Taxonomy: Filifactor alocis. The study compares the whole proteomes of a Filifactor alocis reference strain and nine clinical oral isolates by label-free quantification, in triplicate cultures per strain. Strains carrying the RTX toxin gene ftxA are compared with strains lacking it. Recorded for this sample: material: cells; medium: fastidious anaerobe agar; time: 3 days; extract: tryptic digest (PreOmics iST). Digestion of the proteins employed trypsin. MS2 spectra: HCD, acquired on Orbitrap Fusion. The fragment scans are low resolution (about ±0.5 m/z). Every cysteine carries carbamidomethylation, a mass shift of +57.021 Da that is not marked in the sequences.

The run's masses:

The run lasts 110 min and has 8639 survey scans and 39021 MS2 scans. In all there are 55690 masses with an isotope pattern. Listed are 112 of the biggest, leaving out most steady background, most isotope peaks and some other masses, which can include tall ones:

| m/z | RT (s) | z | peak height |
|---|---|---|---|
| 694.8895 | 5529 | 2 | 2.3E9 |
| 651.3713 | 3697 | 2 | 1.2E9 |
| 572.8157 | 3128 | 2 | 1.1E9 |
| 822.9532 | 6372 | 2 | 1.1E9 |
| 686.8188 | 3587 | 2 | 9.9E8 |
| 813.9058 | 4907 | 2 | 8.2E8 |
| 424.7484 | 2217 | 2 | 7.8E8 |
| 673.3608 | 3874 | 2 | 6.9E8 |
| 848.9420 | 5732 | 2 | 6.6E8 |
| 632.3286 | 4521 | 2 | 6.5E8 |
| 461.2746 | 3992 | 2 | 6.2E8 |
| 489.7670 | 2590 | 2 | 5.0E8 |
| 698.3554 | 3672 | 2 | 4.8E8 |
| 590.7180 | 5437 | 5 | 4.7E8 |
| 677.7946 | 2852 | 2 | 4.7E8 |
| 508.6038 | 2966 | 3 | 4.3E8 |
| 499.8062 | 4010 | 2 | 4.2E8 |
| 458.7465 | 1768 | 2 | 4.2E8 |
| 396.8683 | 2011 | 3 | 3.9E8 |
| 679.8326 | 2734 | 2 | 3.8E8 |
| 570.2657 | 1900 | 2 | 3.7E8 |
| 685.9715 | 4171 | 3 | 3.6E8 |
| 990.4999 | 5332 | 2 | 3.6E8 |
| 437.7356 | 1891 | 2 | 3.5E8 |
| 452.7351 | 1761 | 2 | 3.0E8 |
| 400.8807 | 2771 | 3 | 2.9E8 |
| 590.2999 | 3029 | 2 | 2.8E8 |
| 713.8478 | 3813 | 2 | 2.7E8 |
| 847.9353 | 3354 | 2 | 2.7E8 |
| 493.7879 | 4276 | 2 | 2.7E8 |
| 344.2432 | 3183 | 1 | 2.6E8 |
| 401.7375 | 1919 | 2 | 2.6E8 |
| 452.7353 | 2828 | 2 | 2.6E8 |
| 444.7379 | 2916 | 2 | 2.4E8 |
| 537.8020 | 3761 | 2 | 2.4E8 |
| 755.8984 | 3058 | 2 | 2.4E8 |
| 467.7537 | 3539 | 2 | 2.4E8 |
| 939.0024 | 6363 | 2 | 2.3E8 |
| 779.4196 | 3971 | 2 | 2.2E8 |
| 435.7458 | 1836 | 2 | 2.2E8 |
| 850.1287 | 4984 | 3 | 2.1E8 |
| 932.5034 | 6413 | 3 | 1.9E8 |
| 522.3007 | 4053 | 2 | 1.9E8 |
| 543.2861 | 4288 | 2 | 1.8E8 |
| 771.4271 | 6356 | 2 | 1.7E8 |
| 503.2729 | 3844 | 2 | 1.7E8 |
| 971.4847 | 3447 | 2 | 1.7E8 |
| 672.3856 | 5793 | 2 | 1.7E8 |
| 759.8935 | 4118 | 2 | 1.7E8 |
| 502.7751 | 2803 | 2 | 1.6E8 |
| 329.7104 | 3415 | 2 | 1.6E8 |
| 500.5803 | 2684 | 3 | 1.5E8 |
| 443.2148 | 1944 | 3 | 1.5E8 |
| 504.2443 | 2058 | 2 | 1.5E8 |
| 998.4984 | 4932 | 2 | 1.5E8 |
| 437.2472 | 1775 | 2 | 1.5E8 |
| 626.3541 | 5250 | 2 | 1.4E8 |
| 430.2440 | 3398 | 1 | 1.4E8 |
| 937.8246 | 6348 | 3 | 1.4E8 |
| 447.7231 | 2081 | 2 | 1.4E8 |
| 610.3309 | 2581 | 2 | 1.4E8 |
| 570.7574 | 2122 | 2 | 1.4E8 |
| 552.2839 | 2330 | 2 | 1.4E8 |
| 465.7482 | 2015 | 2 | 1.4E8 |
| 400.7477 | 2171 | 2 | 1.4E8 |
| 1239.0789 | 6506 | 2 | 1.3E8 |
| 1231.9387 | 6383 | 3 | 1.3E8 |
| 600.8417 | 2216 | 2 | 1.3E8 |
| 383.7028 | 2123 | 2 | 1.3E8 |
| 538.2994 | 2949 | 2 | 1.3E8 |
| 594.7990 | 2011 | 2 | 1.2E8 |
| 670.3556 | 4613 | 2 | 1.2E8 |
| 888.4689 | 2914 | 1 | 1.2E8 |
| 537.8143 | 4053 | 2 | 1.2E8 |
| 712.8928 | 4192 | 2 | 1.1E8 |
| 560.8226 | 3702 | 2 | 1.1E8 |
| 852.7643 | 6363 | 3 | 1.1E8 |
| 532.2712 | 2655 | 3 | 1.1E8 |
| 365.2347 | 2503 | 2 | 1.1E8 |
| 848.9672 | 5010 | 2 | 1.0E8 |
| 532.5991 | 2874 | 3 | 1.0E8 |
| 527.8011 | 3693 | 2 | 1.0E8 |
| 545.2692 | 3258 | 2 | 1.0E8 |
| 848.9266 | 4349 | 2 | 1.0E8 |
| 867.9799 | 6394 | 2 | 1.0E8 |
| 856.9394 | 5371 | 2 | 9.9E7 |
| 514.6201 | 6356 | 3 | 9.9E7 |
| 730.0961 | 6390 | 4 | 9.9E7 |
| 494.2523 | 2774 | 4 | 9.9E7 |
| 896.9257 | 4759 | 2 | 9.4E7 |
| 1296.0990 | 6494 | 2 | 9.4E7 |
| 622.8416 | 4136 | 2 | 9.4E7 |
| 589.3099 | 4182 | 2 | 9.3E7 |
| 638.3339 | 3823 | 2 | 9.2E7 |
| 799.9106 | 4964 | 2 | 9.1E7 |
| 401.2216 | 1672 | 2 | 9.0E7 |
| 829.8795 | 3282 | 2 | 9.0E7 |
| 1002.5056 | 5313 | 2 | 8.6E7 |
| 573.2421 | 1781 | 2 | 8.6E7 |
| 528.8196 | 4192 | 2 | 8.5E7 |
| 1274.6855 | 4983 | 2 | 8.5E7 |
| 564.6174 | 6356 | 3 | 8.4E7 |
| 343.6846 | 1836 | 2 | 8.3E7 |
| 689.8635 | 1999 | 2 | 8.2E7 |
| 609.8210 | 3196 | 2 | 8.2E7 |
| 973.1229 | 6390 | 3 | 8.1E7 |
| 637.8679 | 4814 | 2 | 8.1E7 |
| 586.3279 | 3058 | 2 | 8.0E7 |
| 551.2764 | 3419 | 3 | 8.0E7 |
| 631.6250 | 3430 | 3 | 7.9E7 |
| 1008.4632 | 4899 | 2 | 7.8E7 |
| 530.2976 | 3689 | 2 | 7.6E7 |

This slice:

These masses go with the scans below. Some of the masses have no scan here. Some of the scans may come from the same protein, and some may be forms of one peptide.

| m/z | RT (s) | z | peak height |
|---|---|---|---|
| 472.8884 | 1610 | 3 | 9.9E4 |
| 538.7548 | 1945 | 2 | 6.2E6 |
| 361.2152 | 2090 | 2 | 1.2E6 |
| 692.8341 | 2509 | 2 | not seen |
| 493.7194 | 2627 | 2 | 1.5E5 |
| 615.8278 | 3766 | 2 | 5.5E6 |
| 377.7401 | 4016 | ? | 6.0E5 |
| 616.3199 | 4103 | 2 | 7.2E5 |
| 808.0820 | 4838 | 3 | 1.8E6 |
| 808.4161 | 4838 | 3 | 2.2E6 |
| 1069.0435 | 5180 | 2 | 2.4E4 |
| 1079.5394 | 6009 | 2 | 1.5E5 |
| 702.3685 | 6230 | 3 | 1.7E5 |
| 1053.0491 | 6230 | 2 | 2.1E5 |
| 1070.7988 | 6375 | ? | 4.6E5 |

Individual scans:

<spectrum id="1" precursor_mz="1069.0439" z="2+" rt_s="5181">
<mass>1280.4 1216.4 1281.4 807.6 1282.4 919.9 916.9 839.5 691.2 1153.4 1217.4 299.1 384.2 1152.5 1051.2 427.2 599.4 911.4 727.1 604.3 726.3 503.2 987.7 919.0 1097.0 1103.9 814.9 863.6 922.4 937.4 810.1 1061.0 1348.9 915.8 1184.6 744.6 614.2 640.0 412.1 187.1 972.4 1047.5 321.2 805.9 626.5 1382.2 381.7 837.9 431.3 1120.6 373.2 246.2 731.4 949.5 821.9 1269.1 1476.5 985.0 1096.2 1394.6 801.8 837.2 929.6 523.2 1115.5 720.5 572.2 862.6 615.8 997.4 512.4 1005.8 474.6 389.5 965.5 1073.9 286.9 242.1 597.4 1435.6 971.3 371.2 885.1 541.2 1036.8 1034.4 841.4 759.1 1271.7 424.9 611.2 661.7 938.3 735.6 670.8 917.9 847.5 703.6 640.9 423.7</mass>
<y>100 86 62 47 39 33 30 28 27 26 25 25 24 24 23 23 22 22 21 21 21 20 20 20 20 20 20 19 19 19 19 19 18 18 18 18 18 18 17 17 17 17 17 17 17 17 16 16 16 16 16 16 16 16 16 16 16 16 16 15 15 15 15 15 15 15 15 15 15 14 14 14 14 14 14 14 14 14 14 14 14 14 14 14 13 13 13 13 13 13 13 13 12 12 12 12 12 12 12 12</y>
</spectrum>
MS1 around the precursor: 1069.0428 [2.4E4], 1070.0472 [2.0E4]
What each peak is:
242.1 b2
299.1 b3
371.2 y3-NH3
384.2 a4
412.1 b4
512.4 a6
523.2 b6-NH3
597.4 b7
726.3 b8-H2O
744.6 b8
839.5 b9-H2O
863.6 y16++
919.9 y17++
937.4 b10-NH3
938.3 b10-NH3 iso1
997.4 y8
1280.4 y11
1281.4 y11 iso1
Candidate sequences: {"LQGIGAGFIPSVM[Oxidation]DM[Oxidation]SLVNR": 0.90}
Source protein: Cysteine synthase (cysK, D6GPW2)

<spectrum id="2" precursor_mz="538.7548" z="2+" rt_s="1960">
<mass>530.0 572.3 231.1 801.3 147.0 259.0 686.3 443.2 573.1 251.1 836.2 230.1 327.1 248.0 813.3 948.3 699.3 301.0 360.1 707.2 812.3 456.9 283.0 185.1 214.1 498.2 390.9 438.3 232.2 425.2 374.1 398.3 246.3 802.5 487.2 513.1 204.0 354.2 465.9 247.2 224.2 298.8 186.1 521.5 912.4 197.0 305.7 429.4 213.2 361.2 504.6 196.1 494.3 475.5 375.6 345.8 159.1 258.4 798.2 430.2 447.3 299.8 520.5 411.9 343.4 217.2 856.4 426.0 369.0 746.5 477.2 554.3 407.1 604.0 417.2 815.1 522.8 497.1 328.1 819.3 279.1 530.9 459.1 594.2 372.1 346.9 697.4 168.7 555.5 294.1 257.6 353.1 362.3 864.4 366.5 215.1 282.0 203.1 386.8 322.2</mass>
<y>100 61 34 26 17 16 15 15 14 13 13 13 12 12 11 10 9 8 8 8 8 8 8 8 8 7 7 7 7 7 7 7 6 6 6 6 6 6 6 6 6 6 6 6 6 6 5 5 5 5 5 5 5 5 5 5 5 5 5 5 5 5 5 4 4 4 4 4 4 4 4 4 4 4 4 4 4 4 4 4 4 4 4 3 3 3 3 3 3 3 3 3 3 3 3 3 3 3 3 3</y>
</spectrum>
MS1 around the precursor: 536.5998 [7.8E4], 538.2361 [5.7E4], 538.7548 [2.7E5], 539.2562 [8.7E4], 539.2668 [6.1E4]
What each peak is:
147.0 y1
248.0 a2
259.0 b2-NH3
360.1 y3
374.1 b3-NH3
487.2 b4-H2O
530.0 p-H2O++
572.3 y5
573.1 y5 iso1
686.3 y6
801.3 y7
802.5 y7 iso1
813.3 b7-H2O
948.3 y8
Candidate sequences: {"QFDNPDNVK": 0.99}
Source protein: Cysteine synthase (cysK, D6GPW2)

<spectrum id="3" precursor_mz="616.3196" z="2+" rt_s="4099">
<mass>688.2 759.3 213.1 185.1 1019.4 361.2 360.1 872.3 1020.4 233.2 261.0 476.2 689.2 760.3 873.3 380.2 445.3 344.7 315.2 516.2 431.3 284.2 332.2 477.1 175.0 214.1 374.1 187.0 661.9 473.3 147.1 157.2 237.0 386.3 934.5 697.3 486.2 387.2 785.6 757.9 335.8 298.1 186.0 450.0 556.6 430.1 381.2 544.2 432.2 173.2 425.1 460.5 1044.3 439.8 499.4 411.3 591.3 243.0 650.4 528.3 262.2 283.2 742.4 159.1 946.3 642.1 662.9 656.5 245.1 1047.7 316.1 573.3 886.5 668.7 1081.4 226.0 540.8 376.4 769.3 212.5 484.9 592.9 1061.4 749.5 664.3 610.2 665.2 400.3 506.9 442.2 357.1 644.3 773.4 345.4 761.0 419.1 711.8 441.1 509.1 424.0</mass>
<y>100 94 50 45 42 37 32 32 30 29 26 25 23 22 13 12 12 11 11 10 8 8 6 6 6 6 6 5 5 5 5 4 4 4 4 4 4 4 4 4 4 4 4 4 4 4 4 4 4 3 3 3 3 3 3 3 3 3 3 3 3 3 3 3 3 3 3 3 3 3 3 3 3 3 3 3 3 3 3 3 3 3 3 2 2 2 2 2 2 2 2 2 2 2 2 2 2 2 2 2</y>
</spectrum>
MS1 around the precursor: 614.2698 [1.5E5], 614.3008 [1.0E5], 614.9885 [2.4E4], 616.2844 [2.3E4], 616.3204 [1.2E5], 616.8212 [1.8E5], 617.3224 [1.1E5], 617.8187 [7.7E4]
What each peak is:
175.0 y1
185.1 a2
213.1 b2
332.2 a3
344.7 y6++
360.1 b3
361.2 y3
380.2 y7++
445.3 a4
473.3 b4
476.2 y4
477.1 y4 iso1
516.2 a5
544.2 b5
688.2 y6
689.2 y6 iso1
759.3 y7
760.3 y7 iso1
872.3 y8
873.3 y8 iso1
1019.4 y9
1020.4 y9 iso1
Candidate sequences: {"VLFIAPDN[Deamidated]GER": 0.99}
Source protein: Cysteine synthase (cysK, D6GPW2)

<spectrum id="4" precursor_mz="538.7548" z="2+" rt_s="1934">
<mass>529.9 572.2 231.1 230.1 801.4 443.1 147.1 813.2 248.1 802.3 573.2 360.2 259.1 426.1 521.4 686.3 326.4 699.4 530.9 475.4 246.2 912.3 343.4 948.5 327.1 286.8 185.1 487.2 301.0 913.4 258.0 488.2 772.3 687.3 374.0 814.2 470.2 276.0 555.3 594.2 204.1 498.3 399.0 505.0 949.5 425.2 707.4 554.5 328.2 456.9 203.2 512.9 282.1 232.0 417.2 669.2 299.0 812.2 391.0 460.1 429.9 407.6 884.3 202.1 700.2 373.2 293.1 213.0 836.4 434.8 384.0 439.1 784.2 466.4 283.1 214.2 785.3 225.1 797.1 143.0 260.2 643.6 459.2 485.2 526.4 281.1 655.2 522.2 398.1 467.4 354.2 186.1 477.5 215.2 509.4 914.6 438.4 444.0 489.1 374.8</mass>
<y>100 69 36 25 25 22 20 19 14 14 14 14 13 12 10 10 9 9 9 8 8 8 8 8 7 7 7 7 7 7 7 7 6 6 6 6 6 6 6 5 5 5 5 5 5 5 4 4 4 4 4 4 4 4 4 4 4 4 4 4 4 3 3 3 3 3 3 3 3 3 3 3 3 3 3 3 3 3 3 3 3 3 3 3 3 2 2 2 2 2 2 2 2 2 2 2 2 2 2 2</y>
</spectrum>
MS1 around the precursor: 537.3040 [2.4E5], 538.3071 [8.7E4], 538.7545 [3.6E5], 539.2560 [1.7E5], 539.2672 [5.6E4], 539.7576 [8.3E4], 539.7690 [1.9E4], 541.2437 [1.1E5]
Same precursor as scan 2 and at about the same time. The peaks in common include that scan's y1, y3, y5, y6, y7 and y8.
What each peak is:
147.1 y1
246.2 y2
248.1 a2
258.0 b2-H2O
259.1 b2-NH3
276.0 b2
360.2 y3
373.2 b3-H2O
475.4 y4
487.2 b4-H2O
529.9 p-H2O++
572.2 y5
573.2 y5 iso1
686.3 y6
699.4 b6-H2O
801.4 y7
802.3 y7 iso1
813.2 b7-H2O
948.5 y8
949.5 y8 iso1
Candidate sequences: {"QFDNPDNVK": 0.99}
Source protein: Cysteine synthase (cysK, D6GPW2)

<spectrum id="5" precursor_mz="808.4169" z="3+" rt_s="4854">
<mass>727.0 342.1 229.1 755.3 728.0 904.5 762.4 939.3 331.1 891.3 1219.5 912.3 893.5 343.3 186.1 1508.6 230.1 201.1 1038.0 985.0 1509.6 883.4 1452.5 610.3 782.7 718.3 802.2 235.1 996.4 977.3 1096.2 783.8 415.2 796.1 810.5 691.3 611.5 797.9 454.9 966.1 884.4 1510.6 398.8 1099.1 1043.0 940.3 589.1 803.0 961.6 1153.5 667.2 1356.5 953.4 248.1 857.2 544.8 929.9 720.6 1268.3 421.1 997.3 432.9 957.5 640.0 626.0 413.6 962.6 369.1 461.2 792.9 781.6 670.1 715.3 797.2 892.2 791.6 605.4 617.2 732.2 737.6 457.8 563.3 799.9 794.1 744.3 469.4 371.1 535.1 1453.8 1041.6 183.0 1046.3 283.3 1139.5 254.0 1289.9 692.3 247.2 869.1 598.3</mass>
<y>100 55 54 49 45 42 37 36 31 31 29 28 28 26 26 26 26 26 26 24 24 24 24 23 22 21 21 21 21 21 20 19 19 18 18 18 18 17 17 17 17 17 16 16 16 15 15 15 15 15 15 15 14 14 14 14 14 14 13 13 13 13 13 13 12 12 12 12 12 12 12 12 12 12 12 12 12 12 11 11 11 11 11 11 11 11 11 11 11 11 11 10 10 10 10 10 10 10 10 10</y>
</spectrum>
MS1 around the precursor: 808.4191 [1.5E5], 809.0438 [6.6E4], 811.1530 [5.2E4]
What each peak is:
201.1 a2
229.1 b2
342.1 b3
610.3 y6
755.3 y16++
802.2 p-H2O+++
869.1 y18++
883.4 y9
884.4 y9 iso1
904.5 y19++
996.4 y10
997.3 y10 iso1
1508.6 y16
1509.6 y16 iso1
Candidate sequences: {"DILICAVEPASSAVLSGEPAGTHK selected as M+1": 0.90}
Source protein: Cysteine synthase (cysK, D6GPW2)

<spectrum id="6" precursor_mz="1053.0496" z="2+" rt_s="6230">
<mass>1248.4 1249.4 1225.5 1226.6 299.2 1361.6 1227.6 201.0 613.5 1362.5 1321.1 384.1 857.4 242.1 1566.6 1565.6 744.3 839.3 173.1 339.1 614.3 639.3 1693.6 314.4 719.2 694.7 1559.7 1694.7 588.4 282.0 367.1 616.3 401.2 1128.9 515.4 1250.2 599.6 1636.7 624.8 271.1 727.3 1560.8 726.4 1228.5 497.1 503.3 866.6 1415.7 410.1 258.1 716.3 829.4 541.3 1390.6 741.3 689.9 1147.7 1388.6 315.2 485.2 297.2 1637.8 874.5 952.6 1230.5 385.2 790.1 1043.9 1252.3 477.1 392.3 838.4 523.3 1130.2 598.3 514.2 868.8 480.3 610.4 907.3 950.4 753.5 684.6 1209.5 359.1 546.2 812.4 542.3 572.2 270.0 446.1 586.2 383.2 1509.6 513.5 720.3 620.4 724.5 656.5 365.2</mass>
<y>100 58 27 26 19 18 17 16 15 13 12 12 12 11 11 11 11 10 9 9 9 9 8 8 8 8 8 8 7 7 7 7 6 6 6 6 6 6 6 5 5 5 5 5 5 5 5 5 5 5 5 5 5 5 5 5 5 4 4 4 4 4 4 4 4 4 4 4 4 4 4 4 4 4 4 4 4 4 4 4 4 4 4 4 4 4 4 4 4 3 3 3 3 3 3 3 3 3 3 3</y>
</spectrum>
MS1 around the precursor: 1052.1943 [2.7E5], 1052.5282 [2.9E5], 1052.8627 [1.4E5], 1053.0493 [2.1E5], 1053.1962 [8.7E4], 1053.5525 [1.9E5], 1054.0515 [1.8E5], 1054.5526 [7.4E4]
Relative to scan 1, the neutral mass is about 31.99 Da lighter. The peaks in common include scan 1's b2 and b8. Moved by the same mass: scan 1's y11 to 1248.4.
What each peak is:
242.1 b2
282.0 b3-NH3
384.1 a4
523.3 b6-NH3
624.8 y11++
716.3 a8
719.2 y6
720.3 y6 iso1
726.4 b8-H2O
727.3 b8-NH3
744.3 b8
829.4 a9
839.3 b9-H2O
857.4 b9
1043.9 p-H2O++
1230.5 y11-H2O
1248.4 y11
1249.4 y11 iso1
1361.6 y12
1362.5 y12 iso1
1565.6 y14
1566.6 y14 iso1
1636.7 y15
1637.8 y15 iso1
1693.6 y16
1694.7 y16 iso1
Candidate sequences: {"LQGIGAGFIPSVMDMSLVNR": 0.90}
Source protein: Cysteine synthase (cysK, D6GPW2)

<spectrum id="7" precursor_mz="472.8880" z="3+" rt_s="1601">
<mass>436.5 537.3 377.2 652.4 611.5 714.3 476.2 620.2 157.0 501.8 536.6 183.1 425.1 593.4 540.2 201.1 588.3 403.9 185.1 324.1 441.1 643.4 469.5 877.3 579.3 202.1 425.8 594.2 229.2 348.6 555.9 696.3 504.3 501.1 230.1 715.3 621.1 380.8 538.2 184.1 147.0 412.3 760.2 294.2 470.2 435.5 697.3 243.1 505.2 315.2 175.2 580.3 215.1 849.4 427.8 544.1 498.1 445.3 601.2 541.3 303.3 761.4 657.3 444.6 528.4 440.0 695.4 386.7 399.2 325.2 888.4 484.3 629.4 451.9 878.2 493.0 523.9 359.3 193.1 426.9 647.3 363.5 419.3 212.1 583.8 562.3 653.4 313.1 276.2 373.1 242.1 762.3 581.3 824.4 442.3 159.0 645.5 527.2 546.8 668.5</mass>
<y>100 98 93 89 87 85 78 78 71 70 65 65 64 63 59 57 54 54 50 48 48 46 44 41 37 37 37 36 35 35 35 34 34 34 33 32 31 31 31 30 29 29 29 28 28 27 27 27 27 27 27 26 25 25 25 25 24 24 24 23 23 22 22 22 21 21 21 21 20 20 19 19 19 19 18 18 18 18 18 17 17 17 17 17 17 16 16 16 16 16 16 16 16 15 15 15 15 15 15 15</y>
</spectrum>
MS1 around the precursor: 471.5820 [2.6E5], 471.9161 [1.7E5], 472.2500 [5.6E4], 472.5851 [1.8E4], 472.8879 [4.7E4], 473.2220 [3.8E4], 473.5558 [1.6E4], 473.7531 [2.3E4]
What each peak is:
147.0 y1
215.1 a2
243.1 b2
294.2 y2
380.8 y6++
399.2 b3
441.1 y3
442.3 y3 iso1
445.3 y7++
540.2 y4
541.3 y4 iso1
562.3 b9++
652.4 y10++
657.3 b5
714.3 b6
715.3 b6 iso1
760.2 y6
877.3 b7
878.2 b7 iso1
Candidate sequences: {"LEREEGYVM[Oxidation]M[Oxidation]K": 0.99}
Source protein: Cysteine synthase (cysK, D6GPW2)

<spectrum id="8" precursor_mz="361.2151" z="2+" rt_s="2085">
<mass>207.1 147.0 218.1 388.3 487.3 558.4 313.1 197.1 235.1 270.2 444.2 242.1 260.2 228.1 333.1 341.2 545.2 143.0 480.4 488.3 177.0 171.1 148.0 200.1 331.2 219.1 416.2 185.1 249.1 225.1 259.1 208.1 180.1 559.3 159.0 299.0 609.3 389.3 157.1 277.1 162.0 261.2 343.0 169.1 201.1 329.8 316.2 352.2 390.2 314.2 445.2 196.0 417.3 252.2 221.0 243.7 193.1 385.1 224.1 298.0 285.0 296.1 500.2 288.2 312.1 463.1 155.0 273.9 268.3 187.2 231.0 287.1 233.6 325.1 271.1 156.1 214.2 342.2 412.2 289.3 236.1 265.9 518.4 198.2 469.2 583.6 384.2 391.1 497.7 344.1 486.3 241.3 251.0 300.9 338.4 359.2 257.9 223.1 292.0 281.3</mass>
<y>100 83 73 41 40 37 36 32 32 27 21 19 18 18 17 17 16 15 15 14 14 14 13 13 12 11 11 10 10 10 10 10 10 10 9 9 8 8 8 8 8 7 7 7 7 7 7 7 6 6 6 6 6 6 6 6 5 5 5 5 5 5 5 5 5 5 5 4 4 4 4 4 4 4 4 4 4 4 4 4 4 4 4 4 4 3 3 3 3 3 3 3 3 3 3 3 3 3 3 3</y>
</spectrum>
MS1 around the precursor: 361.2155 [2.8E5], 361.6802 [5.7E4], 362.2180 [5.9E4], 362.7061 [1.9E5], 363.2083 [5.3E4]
What each peak is:
147.0 y1
200.1 y2-H2O
207.1 a2
218.1 y2
235.1 b2
316.2 b3-H2O
331.2 y3
388.3 y4
389.3 y4 iso1
486.3 b5-H2O
487.3 y5
488.3 y5 iso1
558.4 y6
559.3 y6 iso1
Candidate sequences: {"YAVGIAK": 0.95}
Source protein: Cysteine synthase (cysK, D6GPW2)

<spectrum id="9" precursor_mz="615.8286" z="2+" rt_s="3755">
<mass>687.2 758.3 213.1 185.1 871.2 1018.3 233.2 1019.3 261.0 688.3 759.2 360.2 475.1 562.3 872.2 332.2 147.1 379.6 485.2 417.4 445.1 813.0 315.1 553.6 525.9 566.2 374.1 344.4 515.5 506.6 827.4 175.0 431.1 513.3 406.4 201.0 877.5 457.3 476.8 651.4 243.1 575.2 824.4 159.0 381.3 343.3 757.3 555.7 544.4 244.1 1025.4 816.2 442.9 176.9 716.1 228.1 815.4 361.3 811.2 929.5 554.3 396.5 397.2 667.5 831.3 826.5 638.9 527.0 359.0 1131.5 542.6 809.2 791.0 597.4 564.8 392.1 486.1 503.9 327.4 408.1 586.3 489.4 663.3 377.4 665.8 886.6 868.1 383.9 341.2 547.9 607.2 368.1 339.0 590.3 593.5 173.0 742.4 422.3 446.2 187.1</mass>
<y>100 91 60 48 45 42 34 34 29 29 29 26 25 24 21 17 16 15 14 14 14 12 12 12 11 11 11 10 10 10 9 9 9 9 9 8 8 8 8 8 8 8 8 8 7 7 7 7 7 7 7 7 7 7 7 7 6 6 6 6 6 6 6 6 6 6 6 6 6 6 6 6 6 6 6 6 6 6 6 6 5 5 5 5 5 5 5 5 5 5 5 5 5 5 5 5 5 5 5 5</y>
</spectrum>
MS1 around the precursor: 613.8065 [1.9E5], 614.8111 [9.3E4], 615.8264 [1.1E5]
Compared with scan 3, the neutral mass is about 0.98 Da lighter. Recurring here: scan 3's b2, b3, b5 and y1.
What each peak is:
175.0 y1
185.1 a2
213.1 b2
332.2 a3
360.2 b3
361.3 b3 iso1
379.6 y7++
445.1 a4
475.1 y4
544.4 b5
566.2 y10++
590.3 y5
687.2 y6
688.3 y6 iso1
758.3 y7
759.2 y7 iso1
871.2 y8
872.2 y8 iso1
1018.3 y9
1019.3 y9 iso1
1131.5 y10
Candidate sequences: {"VLFIAPDNGER": 0.99}
Source protein: Cysteine synthase (cysK, D6GPW2)

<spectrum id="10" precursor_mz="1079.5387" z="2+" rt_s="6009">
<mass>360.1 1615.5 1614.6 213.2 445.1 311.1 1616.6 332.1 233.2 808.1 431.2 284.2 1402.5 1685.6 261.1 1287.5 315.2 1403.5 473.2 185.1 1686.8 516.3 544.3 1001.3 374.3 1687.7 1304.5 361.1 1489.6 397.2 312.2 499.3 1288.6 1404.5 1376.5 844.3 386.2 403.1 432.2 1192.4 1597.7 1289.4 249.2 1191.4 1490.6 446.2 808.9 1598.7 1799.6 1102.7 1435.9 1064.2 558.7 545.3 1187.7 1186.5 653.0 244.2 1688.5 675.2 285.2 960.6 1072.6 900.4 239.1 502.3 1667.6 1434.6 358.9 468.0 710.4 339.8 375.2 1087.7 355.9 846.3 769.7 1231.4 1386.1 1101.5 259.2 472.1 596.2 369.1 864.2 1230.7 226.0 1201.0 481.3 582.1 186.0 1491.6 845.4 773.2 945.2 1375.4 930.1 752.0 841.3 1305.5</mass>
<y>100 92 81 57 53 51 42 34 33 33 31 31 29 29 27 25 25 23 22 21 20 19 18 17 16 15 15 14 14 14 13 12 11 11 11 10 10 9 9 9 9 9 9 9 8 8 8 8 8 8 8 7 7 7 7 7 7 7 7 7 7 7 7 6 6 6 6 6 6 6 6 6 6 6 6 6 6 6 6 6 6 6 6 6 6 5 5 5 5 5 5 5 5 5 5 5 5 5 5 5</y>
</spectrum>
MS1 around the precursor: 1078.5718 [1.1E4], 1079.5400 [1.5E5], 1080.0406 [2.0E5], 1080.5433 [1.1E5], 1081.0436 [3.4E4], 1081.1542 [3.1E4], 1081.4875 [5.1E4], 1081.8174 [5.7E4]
Compared with scan 3, this peptide measures about 926.44 Da heavier. The peaks in common include scan 3's b2, b3, b4 and b5. Moved by the same mass, divided by the ion's charge: that scan's y1 to 1101.5 (y9 here), y3 to 1287.5 (y11 here), y4 to 1402.5 (y12 here), y6 to 1614.6 (y14 here), y6++ to 808.1 (y14++ here).
What each peak is:
185.1 a2
213.2 b2
311.1 y2
332.1 a3
360.1 b3
361.1 b3 iso1
445.1 a4
473.2 b4
481.3 y4
516.3 a5
544.3 b5
545.3 b5 iso1
582.1 y5
808.1 y14++
945.2 y8
1101.5 y9
1230.7 y10
1287.5 y11
1288.6 y11 iso1
1376.5 b12
1402.5 y12
1403.5 y12 iso1
1489.6 b13
1490.6 b13 iso1
1597.7 y14-NH3
1598.7 y14-NH3 iso1
1614.6 y14
1615.5 y14 iso1
1667.6 y15-H2O
1685.6 y15
1686.8 y15 iso1
Candidate sequences: {"VLFIAPDN[Deamidated]GERYLSTGLYE": 0.95}
Source protein: Cysteine synthase (cysK, D6GPW2)

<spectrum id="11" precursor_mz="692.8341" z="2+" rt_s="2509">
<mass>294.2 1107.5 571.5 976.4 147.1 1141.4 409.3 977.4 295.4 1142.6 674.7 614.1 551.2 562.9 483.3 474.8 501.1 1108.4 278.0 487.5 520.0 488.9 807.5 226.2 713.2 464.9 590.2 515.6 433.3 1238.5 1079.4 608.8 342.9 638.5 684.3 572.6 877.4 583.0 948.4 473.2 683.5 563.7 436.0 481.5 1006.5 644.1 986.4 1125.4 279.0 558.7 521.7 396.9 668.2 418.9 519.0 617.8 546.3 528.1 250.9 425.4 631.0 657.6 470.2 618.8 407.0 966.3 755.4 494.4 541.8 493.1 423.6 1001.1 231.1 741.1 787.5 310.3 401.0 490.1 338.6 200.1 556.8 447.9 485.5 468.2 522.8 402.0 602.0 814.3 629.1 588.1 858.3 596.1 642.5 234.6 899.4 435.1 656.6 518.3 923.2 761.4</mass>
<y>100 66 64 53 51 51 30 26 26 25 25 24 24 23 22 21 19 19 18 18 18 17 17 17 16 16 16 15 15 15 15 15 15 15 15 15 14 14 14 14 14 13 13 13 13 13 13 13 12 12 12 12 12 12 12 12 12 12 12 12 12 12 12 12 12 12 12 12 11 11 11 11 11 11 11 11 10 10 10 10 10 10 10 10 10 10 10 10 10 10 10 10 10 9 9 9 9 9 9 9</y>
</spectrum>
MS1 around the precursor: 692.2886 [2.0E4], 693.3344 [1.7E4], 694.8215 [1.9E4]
Relative to scan 7, the neutral mass is about 31.99 Da lighter. Recurring here: scan 7's b7 and y1. Shifted by that mass: that scan's y3 to 409.3.
What each peak is:
147.1 y1
278.0 y2
409.3 y3
528.1 b4
571.5 y9++
877.4 b7
976.4 b8
977.4 b8 iso1
986.4 y8
1107.5 b9
1108.4 b9 iso1
1238.5 b10
Candidate sequences: {"LEREEGYVMMK": 0.98}
Source protein: Cysteine synthase (cysK, D6GPW2)

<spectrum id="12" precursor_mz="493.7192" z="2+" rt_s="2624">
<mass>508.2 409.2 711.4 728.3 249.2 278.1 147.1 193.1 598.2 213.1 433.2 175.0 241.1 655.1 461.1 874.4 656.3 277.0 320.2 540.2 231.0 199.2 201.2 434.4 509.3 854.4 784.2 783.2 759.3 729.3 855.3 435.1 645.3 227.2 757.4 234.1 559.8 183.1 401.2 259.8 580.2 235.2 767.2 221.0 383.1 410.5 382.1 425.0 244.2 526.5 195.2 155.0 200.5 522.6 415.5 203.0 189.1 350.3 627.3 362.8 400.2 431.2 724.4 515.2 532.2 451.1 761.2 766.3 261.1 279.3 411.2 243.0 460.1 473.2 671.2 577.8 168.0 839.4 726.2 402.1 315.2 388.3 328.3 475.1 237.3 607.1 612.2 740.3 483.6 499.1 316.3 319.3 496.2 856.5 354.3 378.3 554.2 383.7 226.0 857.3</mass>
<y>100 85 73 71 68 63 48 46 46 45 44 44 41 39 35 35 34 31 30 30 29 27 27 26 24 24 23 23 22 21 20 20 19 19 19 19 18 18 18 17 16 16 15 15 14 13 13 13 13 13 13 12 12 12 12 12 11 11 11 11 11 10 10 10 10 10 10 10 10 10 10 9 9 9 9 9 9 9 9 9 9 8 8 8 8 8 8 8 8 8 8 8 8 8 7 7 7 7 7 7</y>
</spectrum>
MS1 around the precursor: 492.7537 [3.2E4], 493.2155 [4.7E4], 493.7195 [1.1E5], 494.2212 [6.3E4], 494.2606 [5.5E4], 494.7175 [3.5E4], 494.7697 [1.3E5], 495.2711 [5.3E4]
Relative to scan 11, this peptide measures about 398.23 Da lighter. Shared peaks include that scan's y1, y2 and y3.
What each peak is:
147.1 y1
241.1 b2-H2O
261.1 y2-NH3
278.1 y2
409.2 y3
461.1 b4-H2O
508.2 y4
509.3 y4 iso1
728.3 y6
729.3 y6 iso1
Candidate sequences: {"EEGYVMMK": 0.98}
Source protein: Cysteine synthase (cysK, D6GPW2)

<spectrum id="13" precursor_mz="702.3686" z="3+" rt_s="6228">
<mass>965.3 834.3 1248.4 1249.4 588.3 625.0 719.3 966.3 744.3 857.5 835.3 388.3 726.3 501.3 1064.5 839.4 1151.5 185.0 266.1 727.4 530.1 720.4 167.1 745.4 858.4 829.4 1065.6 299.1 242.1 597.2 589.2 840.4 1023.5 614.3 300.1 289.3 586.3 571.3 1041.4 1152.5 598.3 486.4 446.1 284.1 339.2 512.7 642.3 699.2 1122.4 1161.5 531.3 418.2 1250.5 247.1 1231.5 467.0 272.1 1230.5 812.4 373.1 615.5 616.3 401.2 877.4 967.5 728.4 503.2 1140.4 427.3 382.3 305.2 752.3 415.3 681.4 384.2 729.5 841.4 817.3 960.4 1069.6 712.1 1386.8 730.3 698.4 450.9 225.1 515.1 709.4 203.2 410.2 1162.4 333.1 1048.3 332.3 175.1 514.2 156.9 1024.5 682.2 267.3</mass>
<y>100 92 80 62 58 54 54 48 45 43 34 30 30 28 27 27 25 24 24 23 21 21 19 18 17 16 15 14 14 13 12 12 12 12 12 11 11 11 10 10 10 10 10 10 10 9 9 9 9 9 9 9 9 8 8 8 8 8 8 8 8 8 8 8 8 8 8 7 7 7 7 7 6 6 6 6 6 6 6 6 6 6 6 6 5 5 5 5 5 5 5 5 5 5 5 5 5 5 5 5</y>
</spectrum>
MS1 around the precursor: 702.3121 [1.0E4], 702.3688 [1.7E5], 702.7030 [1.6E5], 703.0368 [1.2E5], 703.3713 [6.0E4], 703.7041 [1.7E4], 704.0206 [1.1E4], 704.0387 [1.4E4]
The same neutral mass as scan 6, at another charge and at about the same time. Shared peaks include scan 6's b2, b8, b9, y6, y11 and y11++.
What each peak is:
175.1 y1
225.1 b2-NH3
242.1 b2
272.1 y2-NH3
289.3 y2
299.1 b3
384.2 a4
388.3 y3
501.3 y4
588.3 y5
589.2 y5 iso1
597.2 b7
625.0 y11++
681.4 y12++
719.3 y6
720.4 y6 iso1
726.3 b8-H2O
744.3 b8
745.4 b8 iso1
817.3 y7-NH3
834.3 y7
835.3 y7 iso1
839.4 b9-H2O
857.5 b9
858.4 b9 iso1
965.3 y8
966.3 y8 iso1
1023.5 b11-H2O
1041.4 b11
1064.5 y9
1065.6 y9 iso1
1151.5 y10
1152.5 y10 iso1
1230.5 y11-H2O
1231.5 y11-NH3
1248.4 y11
1249.4 y11 iso1
1386.8 b14
Candidate sequences: {"LQGIGAGFIPSVMDMSLVNR": 0.99}
Source protein: Cysteine synthase (cysK, D6GPW2)

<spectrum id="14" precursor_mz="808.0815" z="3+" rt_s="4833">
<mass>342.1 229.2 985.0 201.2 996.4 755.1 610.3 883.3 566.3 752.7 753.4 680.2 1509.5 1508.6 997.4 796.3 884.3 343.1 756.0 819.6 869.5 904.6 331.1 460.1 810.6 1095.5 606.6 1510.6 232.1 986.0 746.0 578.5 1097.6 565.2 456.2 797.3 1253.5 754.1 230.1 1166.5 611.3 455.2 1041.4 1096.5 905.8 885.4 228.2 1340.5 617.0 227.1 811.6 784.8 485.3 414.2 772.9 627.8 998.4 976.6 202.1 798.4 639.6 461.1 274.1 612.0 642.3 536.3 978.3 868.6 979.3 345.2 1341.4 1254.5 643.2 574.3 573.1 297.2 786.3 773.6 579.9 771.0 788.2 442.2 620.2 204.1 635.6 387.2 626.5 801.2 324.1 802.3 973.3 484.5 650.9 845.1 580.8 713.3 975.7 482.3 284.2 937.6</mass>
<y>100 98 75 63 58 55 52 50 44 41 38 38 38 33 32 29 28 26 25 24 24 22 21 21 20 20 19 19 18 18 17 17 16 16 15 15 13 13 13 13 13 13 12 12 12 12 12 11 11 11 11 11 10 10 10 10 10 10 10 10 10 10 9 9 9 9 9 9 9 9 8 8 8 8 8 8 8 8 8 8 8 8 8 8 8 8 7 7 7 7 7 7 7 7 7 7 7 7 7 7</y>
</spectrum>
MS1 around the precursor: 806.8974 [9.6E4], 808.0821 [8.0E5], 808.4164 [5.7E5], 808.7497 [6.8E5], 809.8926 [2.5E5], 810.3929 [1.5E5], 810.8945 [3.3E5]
What each peak is:
201.2 a2
229.2 b2
284.2 y2
324.1 b3-H2O
342.1 b3
455.2 b4
579.9 y18+++
610.3 y6
611.3 y6 iso1
627.8 y13++
755.1 y16++
796.3 y8
797.3 y8 iso1
819.6 y17++
883.3 y9
884.3 y9 iso1
904.6 y19++
996.4 y10
997.4 y10 iso1
1041.4 y21++
1095.5 y11
1096.5 y11 iso1
1097.6 y22++
1166.5 y12
1253.5 y13
1254.5 y13 iso1
1340.5 y14
1341.4 y14 iso1
1508.6 y16
1509.5 y16 iso1
Candidate sequences: {"DILICAVEPASSAVLSGEPAGTHK": 0.99}
Source protein: Cysteine synthase (cysK, D6GPW2)

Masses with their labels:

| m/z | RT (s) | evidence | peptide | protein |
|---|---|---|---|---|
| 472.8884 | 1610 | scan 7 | LEREEGYVM[Oxidation]M[Oxidation]K | cysK |
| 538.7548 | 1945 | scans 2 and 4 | QFDNPDNVK | cysK |
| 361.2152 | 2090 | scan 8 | YAVGIAK | cysK |
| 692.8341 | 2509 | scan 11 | LEREEGYVMMK | cysK |
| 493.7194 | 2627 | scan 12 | EEGYVMMK | cysK |
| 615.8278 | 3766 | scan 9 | VLFIAPDNGER | cysK |
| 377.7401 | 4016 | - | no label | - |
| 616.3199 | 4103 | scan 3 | VLFIAPDN[Deamidated]GER | cysK |
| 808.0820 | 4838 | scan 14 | DILICAVEPASSAVLSGEPAGTHK | cysK |
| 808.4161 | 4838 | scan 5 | DILICAVEPASSAVLSGEPAGTHK selected as M+1 | cysK |
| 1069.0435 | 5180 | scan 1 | LQGIGAGFIPSVM[Oxidation]DM[Oxidation]SLVNR | cysK |
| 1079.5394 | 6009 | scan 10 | VLFIAPDN[Deamidated]GERYLSTGLYE | cysK |
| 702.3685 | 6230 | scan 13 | LQGIGAGFIPSVMDMSLVNR | cysK |
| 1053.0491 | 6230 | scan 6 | LQGIGAGFIPSVMDMSLVNR | cysK |
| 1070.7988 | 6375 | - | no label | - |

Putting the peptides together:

- Scans 1, 2, 3, 4, 5, 6, 7, 8, 9, 10, 11, 12, 13 and 14: 8 peptides of Cysteine synthase (cysK, D6GPW2). These scans cover residues 131-150, 193-236, 248-254 and 284-302 of its 302 residues.